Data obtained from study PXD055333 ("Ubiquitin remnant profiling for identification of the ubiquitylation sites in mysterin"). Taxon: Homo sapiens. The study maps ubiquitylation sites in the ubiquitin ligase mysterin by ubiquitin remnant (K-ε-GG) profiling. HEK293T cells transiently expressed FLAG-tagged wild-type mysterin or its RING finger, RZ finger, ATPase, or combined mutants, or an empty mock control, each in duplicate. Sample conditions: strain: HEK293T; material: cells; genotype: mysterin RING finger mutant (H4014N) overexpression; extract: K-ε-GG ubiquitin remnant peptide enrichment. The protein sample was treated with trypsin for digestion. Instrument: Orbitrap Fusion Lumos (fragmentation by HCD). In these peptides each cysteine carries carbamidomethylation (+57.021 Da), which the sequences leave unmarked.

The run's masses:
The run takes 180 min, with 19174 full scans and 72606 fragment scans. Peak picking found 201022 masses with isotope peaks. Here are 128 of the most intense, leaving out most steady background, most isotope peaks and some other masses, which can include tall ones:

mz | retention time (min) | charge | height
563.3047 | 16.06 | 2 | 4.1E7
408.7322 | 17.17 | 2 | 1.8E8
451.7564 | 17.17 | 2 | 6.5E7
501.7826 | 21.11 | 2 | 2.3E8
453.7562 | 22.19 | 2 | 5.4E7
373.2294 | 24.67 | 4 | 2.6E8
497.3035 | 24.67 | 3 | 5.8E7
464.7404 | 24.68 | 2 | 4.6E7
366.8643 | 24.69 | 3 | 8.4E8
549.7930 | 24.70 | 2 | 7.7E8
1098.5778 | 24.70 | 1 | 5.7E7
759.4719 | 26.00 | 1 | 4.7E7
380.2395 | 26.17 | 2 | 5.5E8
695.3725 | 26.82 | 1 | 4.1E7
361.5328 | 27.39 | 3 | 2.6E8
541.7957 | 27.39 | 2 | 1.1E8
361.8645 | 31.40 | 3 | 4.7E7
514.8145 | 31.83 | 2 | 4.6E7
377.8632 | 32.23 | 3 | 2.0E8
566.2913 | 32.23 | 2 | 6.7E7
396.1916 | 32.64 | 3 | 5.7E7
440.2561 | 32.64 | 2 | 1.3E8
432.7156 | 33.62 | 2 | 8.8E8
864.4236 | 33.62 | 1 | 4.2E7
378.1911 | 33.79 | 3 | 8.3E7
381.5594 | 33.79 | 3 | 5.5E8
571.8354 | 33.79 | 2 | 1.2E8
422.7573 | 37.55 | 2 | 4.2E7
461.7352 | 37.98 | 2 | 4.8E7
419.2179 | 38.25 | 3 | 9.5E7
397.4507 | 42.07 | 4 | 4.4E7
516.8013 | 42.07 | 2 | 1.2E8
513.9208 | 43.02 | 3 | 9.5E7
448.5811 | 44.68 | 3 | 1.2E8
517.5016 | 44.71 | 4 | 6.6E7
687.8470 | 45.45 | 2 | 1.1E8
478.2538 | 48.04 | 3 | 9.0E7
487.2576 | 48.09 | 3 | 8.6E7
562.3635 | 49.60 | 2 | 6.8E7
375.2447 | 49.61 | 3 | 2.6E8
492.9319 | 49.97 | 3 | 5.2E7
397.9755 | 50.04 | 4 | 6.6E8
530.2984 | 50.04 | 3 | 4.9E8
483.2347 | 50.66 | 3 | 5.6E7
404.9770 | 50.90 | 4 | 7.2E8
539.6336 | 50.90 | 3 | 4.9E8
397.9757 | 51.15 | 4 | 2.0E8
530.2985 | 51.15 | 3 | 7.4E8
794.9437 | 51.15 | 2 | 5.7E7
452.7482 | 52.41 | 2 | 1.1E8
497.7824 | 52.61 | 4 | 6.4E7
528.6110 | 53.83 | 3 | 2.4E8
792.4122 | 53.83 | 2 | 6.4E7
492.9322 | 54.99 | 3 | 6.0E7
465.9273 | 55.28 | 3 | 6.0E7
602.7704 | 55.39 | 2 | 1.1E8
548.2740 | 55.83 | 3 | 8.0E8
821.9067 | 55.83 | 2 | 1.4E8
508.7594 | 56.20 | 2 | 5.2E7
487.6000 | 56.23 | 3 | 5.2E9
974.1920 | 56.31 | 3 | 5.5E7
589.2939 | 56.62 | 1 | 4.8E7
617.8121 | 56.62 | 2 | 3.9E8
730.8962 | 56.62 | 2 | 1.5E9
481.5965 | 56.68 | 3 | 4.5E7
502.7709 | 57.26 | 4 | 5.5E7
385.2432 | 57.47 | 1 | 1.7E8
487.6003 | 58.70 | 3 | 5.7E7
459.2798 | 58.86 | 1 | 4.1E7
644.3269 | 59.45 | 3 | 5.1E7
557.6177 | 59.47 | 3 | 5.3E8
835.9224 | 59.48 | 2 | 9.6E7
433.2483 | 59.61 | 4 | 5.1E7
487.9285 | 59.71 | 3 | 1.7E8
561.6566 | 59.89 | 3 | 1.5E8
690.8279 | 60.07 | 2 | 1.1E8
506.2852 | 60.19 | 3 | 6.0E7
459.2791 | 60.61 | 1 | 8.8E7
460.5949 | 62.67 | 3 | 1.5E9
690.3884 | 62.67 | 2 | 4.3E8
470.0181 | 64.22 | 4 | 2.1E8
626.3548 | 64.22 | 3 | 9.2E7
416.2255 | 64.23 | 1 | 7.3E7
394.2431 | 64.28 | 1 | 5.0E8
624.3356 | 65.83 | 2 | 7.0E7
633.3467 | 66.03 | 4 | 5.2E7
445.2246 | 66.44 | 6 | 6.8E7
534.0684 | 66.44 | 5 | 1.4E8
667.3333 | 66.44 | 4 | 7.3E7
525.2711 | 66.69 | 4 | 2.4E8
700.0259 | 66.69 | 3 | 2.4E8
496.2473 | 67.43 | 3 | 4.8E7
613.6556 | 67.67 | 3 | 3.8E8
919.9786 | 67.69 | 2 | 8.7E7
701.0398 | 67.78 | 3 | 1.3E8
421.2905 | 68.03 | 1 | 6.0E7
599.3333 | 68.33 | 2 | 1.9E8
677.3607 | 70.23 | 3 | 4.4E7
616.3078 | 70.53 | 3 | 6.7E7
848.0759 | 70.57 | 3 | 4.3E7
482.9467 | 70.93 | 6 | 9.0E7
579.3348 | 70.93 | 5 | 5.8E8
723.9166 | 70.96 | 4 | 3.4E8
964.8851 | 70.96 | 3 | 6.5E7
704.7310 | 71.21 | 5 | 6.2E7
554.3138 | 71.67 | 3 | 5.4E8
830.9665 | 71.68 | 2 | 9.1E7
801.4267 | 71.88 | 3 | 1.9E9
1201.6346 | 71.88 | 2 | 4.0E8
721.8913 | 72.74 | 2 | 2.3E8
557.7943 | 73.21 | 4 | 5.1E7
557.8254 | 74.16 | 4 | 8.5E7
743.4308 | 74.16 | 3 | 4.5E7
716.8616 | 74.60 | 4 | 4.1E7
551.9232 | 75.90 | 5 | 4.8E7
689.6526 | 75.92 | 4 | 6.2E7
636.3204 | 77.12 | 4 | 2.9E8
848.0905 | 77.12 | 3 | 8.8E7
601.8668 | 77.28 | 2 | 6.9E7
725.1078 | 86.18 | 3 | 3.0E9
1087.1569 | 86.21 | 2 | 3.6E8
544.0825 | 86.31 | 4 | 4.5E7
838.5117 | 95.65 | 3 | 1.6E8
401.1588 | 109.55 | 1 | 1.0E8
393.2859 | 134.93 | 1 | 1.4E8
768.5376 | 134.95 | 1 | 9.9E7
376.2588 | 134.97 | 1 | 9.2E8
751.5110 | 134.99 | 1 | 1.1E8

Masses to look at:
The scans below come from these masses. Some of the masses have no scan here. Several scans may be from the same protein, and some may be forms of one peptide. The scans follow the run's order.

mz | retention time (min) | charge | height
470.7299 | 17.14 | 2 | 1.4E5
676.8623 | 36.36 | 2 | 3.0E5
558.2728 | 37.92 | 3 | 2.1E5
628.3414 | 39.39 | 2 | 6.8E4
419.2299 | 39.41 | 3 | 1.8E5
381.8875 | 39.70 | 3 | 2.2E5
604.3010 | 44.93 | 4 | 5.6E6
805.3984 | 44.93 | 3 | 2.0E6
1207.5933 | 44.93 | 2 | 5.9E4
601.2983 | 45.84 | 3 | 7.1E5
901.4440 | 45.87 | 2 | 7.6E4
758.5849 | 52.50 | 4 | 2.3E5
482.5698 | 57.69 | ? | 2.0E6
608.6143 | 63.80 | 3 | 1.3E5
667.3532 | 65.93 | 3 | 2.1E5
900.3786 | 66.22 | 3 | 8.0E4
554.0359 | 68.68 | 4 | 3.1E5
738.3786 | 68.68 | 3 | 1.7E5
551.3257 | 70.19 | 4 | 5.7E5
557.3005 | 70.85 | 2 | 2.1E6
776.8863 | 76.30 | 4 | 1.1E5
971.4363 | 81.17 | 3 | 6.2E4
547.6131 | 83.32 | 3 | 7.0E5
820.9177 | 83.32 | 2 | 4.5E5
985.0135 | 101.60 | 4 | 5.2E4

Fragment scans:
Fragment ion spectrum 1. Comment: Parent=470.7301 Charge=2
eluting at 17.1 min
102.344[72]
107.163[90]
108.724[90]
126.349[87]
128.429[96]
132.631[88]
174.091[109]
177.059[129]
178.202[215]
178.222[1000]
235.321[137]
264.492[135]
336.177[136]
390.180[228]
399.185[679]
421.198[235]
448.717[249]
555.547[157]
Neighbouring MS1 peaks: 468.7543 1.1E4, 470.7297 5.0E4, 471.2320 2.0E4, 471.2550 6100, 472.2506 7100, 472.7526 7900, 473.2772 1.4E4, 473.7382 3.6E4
Ions assigned: none
ID: not identified

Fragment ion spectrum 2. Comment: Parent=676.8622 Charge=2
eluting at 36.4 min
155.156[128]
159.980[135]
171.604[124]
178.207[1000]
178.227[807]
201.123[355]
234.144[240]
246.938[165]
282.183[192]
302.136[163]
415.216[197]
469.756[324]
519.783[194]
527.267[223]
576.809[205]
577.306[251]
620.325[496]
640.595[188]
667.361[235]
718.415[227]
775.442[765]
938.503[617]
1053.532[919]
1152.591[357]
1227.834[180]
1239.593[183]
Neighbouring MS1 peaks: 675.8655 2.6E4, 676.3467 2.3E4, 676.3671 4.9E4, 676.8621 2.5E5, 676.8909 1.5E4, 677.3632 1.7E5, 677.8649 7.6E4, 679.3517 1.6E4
Ions assigned: none
ID: unidentified

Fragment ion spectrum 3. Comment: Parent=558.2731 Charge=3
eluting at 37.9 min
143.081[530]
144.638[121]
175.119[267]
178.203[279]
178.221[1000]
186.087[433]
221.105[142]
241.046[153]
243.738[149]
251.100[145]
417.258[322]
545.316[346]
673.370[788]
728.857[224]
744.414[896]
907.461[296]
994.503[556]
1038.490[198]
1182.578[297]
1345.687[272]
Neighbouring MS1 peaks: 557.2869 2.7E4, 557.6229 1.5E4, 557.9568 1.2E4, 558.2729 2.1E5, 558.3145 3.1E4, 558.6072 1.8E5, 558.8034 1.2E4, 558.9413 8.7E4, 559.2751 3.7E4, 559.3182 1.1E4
Ions assigned: y1 +R = 175.119; y2 +K(gg) = 417.258; y3 +Q = 545.316; y4 +Q = 673.370; y5 +A = 744.414; y6 +Y = 907.461; y7 +S = 994.503; y9 +ST = 1182.578; b2 +AA = 143.081; y11-NH3^2+ = 728.857; internal GQ = 186.087; internal YS = 251.100
ID: AAGQYSTSYAQQK(gg)R
How sure: very strong, 99%
Protein: Isoform 2 of Dynamin-like GTPase OPA1, mitochondrial (OPA1, O60313-2) (or a close relative)

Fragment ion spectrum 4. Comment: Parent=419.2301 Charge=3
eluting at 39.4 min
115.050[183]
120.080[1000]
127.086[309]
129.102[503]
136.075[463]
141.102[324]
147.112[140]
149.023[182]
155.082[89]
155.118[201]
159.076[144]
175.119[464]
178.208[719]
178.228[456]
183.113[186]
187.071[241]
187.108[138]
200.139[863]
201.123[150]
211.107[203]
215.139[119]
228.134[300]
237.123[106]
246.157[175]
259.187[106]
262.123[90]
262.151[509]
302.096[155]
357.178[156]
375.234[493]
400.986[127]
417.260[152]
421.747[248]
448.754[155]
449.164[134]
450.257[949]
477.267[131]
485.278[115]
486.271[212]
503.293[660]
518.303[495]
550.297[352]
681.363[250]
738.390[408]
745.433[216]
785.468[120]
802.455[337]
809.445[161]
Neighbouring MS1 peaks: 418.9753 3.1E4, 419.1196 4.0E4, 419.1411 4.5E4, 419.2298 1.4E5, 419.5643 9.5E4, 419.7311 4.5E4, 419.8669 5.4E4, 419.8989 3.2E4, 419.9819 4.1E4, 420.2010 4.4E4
Ions assigned: y1 +R = 175.119; y2 +S = 262.151; y3 +I = 375.234; y4 +Q = 503.293; y5 +K(gg) = 745.433; y6 +G = 802.455; y7^2+ +P = 450.257; b2 +NL = 228.134; b3 +E = 357.178; y4-NH3 = 486.271; b2-NH3 = 211.107; a2 = 200.139
ID: NLEPGK(gg)QISR
How sure: very strong, 99%
Protein: Death domain-associated protein 6 (DAXX, Q9UER7)

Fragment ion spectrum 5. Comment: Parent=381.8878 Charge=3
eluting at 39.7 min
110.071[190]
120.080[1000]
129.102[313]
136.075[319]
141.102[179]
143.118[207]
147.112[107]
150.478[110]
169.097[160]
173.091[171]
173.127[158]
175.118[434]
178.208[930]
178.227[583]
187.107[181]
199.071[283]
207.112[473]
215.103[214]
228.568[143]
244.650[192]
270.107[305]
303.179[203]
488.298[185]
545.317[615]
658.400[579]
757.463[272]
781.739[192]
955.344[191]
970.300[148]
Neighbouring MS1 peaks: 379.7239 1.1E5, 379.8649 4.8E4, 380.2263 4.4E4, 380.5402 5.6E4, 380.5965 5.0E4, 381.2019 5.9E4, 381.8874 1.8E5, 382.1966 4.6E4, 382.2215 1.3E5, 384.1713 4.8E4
Ions assigned: y1 +R = 175.118; y2 +Q = 303.179; y3 +K(gg) = 545.317; y4 +I = 658.400; y5 +V = 757.463; b2 +VD = 215.103; a2 = 187.107
ID: VDTAVIK(gg)QR
How sure: very strong, 99%
Protein: Eukaryotic translation initiation factor 4 gamma 3 (EIF4G3, O43432)

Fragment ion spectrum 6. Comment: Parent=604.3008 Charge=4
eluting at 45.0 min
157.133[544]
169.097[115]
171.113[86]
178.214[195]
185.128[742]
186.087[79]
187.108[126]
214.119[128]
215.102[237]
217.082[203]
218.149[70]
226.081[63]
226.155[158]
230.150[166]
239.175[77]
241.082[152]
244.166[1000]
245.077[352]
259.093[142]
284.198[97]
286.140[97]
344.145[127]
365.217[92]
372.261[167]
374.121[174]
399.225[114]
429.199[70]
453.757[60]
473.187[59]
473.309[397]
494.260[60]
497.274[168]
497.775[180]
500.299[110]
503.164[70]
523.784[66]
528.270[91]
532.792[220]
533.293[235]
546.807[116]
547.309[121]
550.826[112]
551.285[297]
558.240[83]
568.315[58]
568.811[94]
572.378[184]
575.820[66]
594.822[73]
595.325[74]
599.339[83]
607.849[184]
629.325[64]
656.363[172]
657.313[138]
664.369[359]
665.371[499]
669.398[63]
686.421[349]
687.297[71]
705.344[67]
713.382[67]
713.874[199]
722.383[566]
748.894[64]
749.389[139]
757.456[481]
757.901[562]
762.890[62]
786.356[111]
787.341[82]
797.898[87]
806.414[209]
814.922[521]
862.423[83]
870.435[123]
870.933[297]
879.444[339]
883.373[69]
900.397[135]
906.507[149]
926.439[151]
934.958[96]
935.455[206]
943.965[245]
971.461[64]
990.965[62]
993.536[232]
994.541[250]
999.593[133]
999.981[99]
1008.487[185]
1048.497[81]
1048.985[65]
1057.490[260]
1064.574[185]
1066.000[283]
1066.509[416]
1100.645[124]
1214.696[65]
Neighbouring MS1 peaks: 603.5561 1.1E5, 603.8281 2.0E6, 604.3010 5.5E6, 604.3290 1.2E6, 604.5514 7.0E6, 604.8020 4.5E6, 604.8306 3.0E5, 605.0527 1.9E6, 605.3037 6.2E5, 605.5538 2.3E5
Ions assigned: y2 +PK = 244.166; y3 +K = 372.261; y4 +T = 473.309; y5 +V = 572.378; y6 +N = 686.421; y7 +A = 757.456; y8 +K(gg) = 999.593; y8^2+ = 500.299; y9 +T = 1100.645; y9^2+ = 550.826; y10 +N = 1214.696; y10^2+ = 607.849; y12^2+ +DN = 722.383; y13^2+ +A = 757.901; y14^2+ +N = 814.922; y15^2+ +E = 879.444; y16^2+ +E = 943.965; y17^2+ +E = 1008.487; y18^2+ +D = 1066.000; b2 +LA = 185.128; b3 +V = 284.198; b4 +D = 399.225; b5 +E = 528.270; b6 +E = 657.313; b7 +E = 786.356; b8 +N = 900.397; y2-H2O = 226.155; y6-NH3 = 669.398; y10-NH3^2+ = 599.339; y12-H2O^2+ = 713.382; y12-NH3^2+ = 713.874; y13-H2O^2+ = 748.894; y13-NH3^2+ = 749.389; y14-NH3^2+ = 806.414; y15-H2O^2+ = 870.435; y15-NH3^2+ = 870.933; y16-H2O^2+ = 934.958; y16-NH3^2+ = 935.455; y17-NH3^2+ = 999.981; y18-NH3^2+ = 1057.490; b8-NH3 = 883.373; a2 = 157.133; internal AV = 171.113; internal NA = 186.087; internal VD-CO = 187.108; internal NV = 214.119; internal VD = 215.102; internal DE-CO = 217.082; internal TK = 230.150; internal EE-H2O = 241.082; internal DE = 245.077; internal EE = 259.093; internal AVD = 286.140; internal VDE = 344.145; internal DEE = 374.121; internal VDEE = 473.187; internal DEEE = 503.164; y18^2+ isotope = 1066.509
ID: LAVDEEENADNNTK(gg)ANVTKPK
How sure: very strong, 99%
Protein: Transferrin receptor protein 1 (TFRC, P02786)

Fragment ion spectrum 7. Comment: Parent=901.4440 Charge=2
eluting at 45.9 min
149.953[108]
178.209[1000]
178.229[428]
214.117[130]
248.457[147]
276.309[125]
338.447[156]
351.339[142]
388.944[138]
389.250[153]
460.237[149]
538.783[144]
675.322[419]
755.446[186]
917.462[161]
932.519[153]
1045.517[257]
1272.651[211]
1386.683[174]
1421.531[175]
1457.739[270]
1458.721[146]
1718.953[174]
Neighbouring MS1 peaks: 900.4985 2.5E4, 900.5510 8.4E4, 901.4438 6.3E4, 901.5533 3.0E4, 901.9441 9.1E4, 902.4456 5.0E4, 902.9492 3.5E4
Ions assigned: y4 = 460.237; y7 +GSA = 675.322; y8 +K(gg) = 917.462; y9 +Q = 1045.517; y11 +NL = 1272.651; y12 +N = 1386.683; y13 +A = 1457.739; b3 +AAA = 214.117
ID: AAAMANNLQK(gg)GSAGPMR
How sure: very strong, 99%
Protein: RNA-binding protein 39 (RBM39, Q14498)

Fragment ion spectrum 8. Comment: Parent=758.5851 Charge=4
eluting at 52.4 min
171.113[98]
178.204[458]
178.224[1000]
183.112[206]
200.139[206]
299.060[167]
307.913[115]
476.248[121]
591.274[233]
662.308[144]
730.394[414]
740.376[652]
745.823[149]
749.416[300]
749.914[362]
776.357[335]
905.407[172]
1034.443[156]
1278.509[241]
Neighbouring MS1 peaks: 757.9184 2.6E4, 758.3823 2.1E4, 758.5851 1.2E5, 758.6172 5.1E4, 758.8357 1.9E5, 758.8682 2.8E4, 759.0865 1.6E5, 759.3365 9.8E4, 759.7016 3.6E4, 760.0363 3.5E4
Ions assigned: y4 = 476.248; y5 +D = 591.274; y6 +A = 662.308; y7 +N = 776.357; y8 +E = 905.407; y9 +E = 1034.443; y11 +DE = 1278.509; a2 = 200.139
ID: QVDGDNSHVEM(ox)K(gg)LAVDEEENADNNTK
How sure: strong, 90%
Protein: Transferrin receptor protein 1 (TFRC, P02786)

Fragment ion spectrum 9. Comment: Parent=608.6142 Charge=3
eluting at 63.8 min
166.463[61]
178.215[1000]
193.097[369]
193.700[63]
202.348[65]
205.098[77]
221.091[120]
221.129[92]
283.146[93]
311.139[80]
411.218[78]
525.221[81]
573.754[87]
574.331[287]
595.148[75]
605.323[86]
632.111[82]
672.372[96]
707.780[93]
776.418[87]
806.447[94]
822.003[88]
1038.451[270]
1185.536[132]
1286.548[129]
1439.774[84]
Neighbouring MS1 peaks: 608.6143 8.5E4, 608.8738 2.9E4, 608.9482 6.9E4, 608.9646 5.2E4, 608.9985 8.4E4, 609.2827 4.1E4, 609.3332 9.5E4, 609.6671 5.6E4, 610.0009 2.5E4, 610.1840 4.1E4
Ions assigned: y8 = 1038.451; y9 +F = 1185.536; y10 +T = 1286.548; b2 +GY = 221.091; a2 = 193.097
ID: GYGFITFSDSECAK(gg)K
How sure: strong, 85%
Not ruled out: GYGFITFSDSECAKK(gg) - very weak, 5%
The doubt is over which residue is modified.
Protein: RNA-binding protein 39 (RBM39, Q14498)

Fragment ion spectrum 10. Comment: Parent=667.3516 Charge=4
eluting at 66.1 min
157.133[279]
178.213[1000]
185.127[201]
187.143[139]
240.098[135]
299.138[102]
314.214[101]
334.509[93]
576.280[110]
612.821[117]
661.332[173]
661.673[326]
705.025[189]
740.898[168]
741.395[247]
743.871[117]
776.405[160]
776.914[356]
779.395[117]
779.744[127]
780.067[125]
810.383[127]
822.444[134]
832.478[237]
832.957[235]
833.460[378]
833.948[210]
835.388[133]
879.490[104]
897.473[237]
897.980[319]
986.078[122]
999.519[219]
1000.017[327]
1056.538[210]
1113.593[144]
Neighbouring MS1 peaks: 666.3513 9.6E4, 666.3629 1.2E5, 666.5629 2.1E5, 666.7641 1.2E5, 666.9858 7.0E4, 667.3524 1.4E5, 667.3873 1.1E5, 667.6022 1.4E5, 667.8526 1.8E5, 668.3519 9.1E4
Ions assigned: y12^2+ = 740.898; y13^2+ +A = 776.405; y14^2+ +L = 832.957; y15^2+ +E = 897.473; y17^2+ +GF = 999.519; y18^2+ +N = 1056.538; b2 +AL = 185.127; a2 = 157.133; y12^2+ isotope = 741.395; y14^2+ isotope = 833.460; y15^2+ isotope = 897.980; y17^2+ isotope = 1000.017
ID: ALEQLNGFELAGRPMK(gg)VGHVTER
How sure: strong, 90%
Protein: RNA-binding protein 39 (RBM39, Q14498)

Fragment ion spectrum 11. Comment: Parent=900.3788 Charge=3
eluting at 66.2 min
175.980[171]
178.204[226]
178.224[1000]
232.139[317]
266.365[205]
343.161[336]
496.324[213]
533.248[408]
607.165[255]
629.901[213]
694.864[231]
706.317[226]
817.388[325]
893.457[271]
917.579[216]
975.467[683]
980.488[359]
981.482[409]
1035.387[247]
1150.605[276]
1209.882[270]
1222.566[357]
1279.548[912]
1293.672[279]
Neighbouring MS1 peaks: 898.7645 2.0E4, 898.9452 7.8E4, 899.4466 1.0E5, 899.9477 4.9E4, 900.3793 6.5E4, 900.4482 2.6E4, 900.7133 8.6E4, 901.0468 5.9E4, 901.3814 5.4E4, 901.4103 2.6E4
Ions assigned: y2 +GR = 232.139; y4 +WD = 533.248; y7 +GVQ = 817.388; y9 +GT = 975.467; y12 +GSC = 1279.548; b5 = 607.165; b7 +WK(gg) = 1035.387
ID: DCDSEWK(gg)GSQIGSCGTGVQWDGR
How sure: strong, 90%
Protein: tRNA wybutosine-synthesizing protein 4 (LCMT2, O60294)

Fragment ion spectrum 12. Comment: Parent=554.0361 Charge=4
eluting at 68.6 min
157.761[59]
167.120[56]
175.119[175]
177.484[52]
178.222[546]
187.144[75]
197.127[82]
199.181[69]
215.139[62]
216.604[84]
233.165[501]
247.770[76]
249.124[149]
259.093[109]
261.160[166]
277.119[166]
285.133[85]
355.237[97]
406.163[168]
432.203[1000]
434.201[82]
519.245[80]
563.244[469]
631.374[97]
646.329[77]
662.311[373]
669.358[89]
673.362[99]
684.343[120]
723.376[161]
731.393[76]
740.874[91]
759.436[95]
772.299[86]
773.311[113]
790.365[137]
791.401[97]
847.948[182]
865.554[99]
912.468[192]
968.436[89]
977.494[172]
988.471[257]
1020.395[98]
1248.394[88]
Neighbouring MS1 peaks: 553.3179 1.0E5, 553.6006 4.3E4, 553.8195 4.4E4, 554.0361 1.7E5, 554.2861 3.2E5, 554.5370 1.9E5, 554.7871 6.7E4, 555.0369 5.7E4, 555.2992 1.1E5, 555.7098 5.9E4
Ions assigned: y1 +R = 175.119; y3 +PC = 432.203; y3^2+ = 216.604; y4 +M = 563.244; y5 +V = 662.311; y6 +Q = 790.365; y8 +PT = 988.471; y10^2+ +HK(gg) = 684.343; y11^2+ +L = 740.874; y12^2+ +T = 791.401; y13^2+ +L = 847.948; y14^2+ +E = 912.468; b2 +IF = 261.160; b4 +EE = 519.245; a2 = 233.165; internal LT-CO = 187.144; internal LT-H2O = 197.127; internal LT = 215.139; internal FE-CO = 249.124; internal EE = 259.093; internal FE = 277.119; internal FEE = 406.163
ID: IFEELTLHK(gg)PTQVMPCR
How sure: very strong, 99%
Protein: Kelch-like ECH-associated protein 1 (KEAP1, Q14145)

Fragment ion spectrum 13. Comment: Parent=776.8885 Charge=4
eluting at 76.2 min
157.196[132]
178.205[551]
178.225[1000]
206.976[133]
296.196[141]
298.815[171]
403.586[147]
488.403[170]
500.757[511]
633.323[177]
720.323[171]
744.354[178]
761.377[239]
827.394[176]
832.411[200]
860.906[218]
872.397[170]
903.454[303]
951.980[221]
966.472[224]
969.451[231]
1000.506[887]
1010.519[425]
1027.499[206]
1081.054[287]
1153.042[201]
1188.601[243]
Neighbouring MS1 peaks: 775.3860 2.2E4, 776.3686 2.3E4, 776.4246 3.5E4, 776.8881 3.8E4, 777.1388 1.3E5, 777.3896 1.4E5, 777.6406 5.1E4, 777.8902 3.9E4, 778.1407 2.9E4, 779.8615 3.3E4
Ions assigned: y5 = 633.323; y6 +Q = 761.377; y7 +A = 832.411; y8 +A = 903.454; y9 +P = 1000.506; y9^2+ = 500.757; y18^2+ = 1081.054; y6-NH3 = 744.354; b9-H2O = 1027.499
ID: LSQQLCDVTLQVK(gg)YQDAPAAQFMAHK
How sure: weak, 60%
Protein: Kelch-like ECH-associated protein 1 (KEAP1, Q14145), if the peptide is right

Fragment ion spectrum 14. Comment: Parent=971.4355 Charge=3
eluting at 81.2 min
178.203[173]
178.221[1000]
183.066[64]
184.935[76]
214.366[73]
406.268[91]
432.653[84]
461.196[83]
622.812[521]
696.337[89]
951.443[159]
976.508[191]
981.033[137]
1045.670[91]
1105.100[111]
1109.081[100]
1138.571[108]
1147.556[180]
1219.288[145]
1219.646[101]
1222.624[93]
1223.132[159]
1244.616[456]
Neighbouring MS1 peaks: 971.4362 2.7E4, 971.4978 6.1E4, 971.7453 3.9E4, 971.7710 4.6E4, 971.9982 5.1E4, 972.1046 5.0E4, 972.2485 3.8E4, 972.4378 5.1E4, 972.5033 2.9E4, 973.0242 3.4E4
Ions assigned: y8 = 951.443; y10 +PV = 1147.556; y11 +P = 1244.616; y11^2+ = 622.812
ID: EEDPYMDTTLK(gg)ACPPVSMDVCALR
How sure: weak, 60%
Protein: BLOC-2 complex member HPS3 (HPS3, Q969F9), if the peptide is right

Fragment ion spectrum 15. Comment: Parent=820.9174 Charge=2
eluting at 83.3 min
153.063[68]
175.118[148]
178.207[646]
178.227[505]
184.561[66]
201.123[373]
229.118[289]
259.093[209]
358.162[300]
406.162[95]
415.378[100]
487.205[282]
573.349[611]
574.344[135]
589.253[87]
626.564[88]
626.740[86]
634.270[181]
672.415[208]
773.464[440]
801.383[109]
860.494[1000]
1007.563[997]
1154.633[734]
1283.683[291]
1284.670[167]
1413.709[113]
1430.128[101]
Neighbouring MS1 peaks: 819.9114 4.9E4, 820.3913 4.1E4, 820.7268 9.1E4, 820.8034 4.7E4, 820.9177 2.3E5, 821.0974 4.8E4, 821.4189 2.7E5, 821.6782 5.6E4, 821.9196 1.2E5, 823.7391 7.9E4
Ions assigned: y1 +R = 175.118; y4 +GK(gg)V = 573.349; y5 +V = 672.415; y6 +T = 773.464; y7 +S = 860.494; y8 +F = 1007.563; y9 +F = 1154.633; y10 +E = 1283.683; b2 +DL = 229.118; b3 +E = 358.162; b4 +E = 487.205; b5 +F = 634.270; a2 = 201.123; internal EE = 259.093; internal EEF = 406.162
ID: DLEEFFSTVGK(gg)VR
How sure: very strong, 99%
Protein: RNA-binding protein 39 (RBM39, Q14498)

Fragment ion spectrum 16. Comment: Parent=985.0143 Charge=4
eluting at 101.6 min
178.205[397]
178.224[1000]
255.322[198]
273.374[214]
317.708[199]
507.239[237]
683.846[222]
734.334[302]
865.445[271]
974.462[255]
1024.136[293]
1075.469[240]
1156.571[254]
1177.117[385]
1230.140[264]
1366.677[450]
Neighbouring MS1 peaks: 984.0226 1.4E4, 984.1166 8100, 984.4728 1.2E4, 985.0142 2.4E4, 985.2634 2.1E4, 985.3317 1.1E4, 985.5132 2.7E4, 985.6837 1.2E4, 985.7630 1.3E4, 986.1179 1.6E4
Ions assigned: y5 = 507.239; y11 = 1156.571; y13 +PI = 1366.677; y13^2+ = 683.846
ID: FAPDISSYVLSDDIK(gg)LHSLQLLPIYQTGSLTSDGK via the M+1 peak
How sure: weak, 60%
Protein: BLOC-2 complex member HPS3 (HPS3, Q969F9), if the peptide is right

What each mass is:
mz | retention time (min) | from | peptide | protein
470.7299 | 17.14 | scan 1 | no label | -
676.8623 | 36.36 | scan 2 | no label | -
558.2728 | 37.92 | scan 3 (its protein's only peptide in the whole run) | AAGQYSTSYAQQK(gg)R | OPA1 (or a close relative) (rests on one peptide)
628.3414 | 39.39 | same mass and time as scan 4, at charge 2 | NLEPGK(gg)QISR | DAXX
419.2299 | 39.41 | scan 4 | NLEPGK(gg)QISR | DAXX
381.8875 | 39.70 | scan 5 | VDTAVIK(gg)QR | EIF4G3
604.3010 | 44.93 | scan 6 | LAVDEEENADNNTK(gg)ANVTKPK | TFRC
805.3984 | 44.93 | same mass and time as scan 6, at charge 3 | LAVDEEENADNNTK(gg)ANVTKPK | TFRC
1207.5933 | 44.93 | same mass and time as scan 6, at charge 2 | LAVDEEENADNNTK(gg)ANVTKPK | TFRC
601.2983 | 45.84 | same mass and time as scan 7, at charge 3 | AAAMANNLQK(gg)GSAGPMR | RBM39
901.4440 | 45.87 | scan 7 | AAAMANNLQK(gg)GSAGPMR | RBM39
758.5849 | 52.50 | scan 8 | QVDGDNSHVEM(ox)K(gg)LAVDEEENADNNTK | TFRC
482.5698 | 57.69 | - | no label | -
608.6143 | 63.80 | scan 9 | GYGFITFSDSECAK(gg)K (site uncertain) | RBM39
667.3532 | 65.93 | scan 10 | ALEQLNGFELAGRPMK(gg)VGHVTER | RBM39
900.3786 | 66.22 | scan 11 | DCDSEWK(gg)GSQIGSCGTGVQWDGR | LCMT2
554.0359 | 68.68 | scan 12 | IFEELTLHK(gg)PTQVMPCR | KEAP1
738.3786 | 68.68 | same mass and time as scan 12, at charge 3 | IFEELTLHK(gg)PTQVMPCR | KEAP1
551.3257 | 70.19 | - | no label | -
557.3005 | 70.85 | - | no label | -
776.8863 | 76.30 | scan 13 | LSQQLCDVTLQVK(gg)YQDAPAAQFMAHK (uncertain) | KEAP1, if the peptide is right
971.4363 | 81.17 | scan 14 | EEDPYMDTTLK(gg)ACPPVSMDVCALR (uncertain) | HPS3, if the peptide is right
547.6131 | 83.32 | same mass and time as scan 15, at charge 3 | DLEEFFSTVGK(gg)VR | RBM39
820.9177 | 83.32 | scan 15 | DLEEFFSTVGK(gg)VR | RBM39
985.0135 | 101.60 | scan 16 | FAPDISSYVLSDDIK(gg)LHSLQLLPIYQTGSLTSDGK via the M+1 peak (uncertain) | HPS3, if the peptide is right

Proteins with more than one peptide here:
- Scans 6 and 8: 2 peptides of Transferrin receptor protein 1 (TFRC, P02786). These scans cover residues 28-60 of its 760 residues.
- Scans 7, 9, 10 and 15: 4 peptides of RNA-binding protein 39 (RBM39, Q14498). These scans cover residues 168-180, 235-251 and 292-329 of its 530 residues.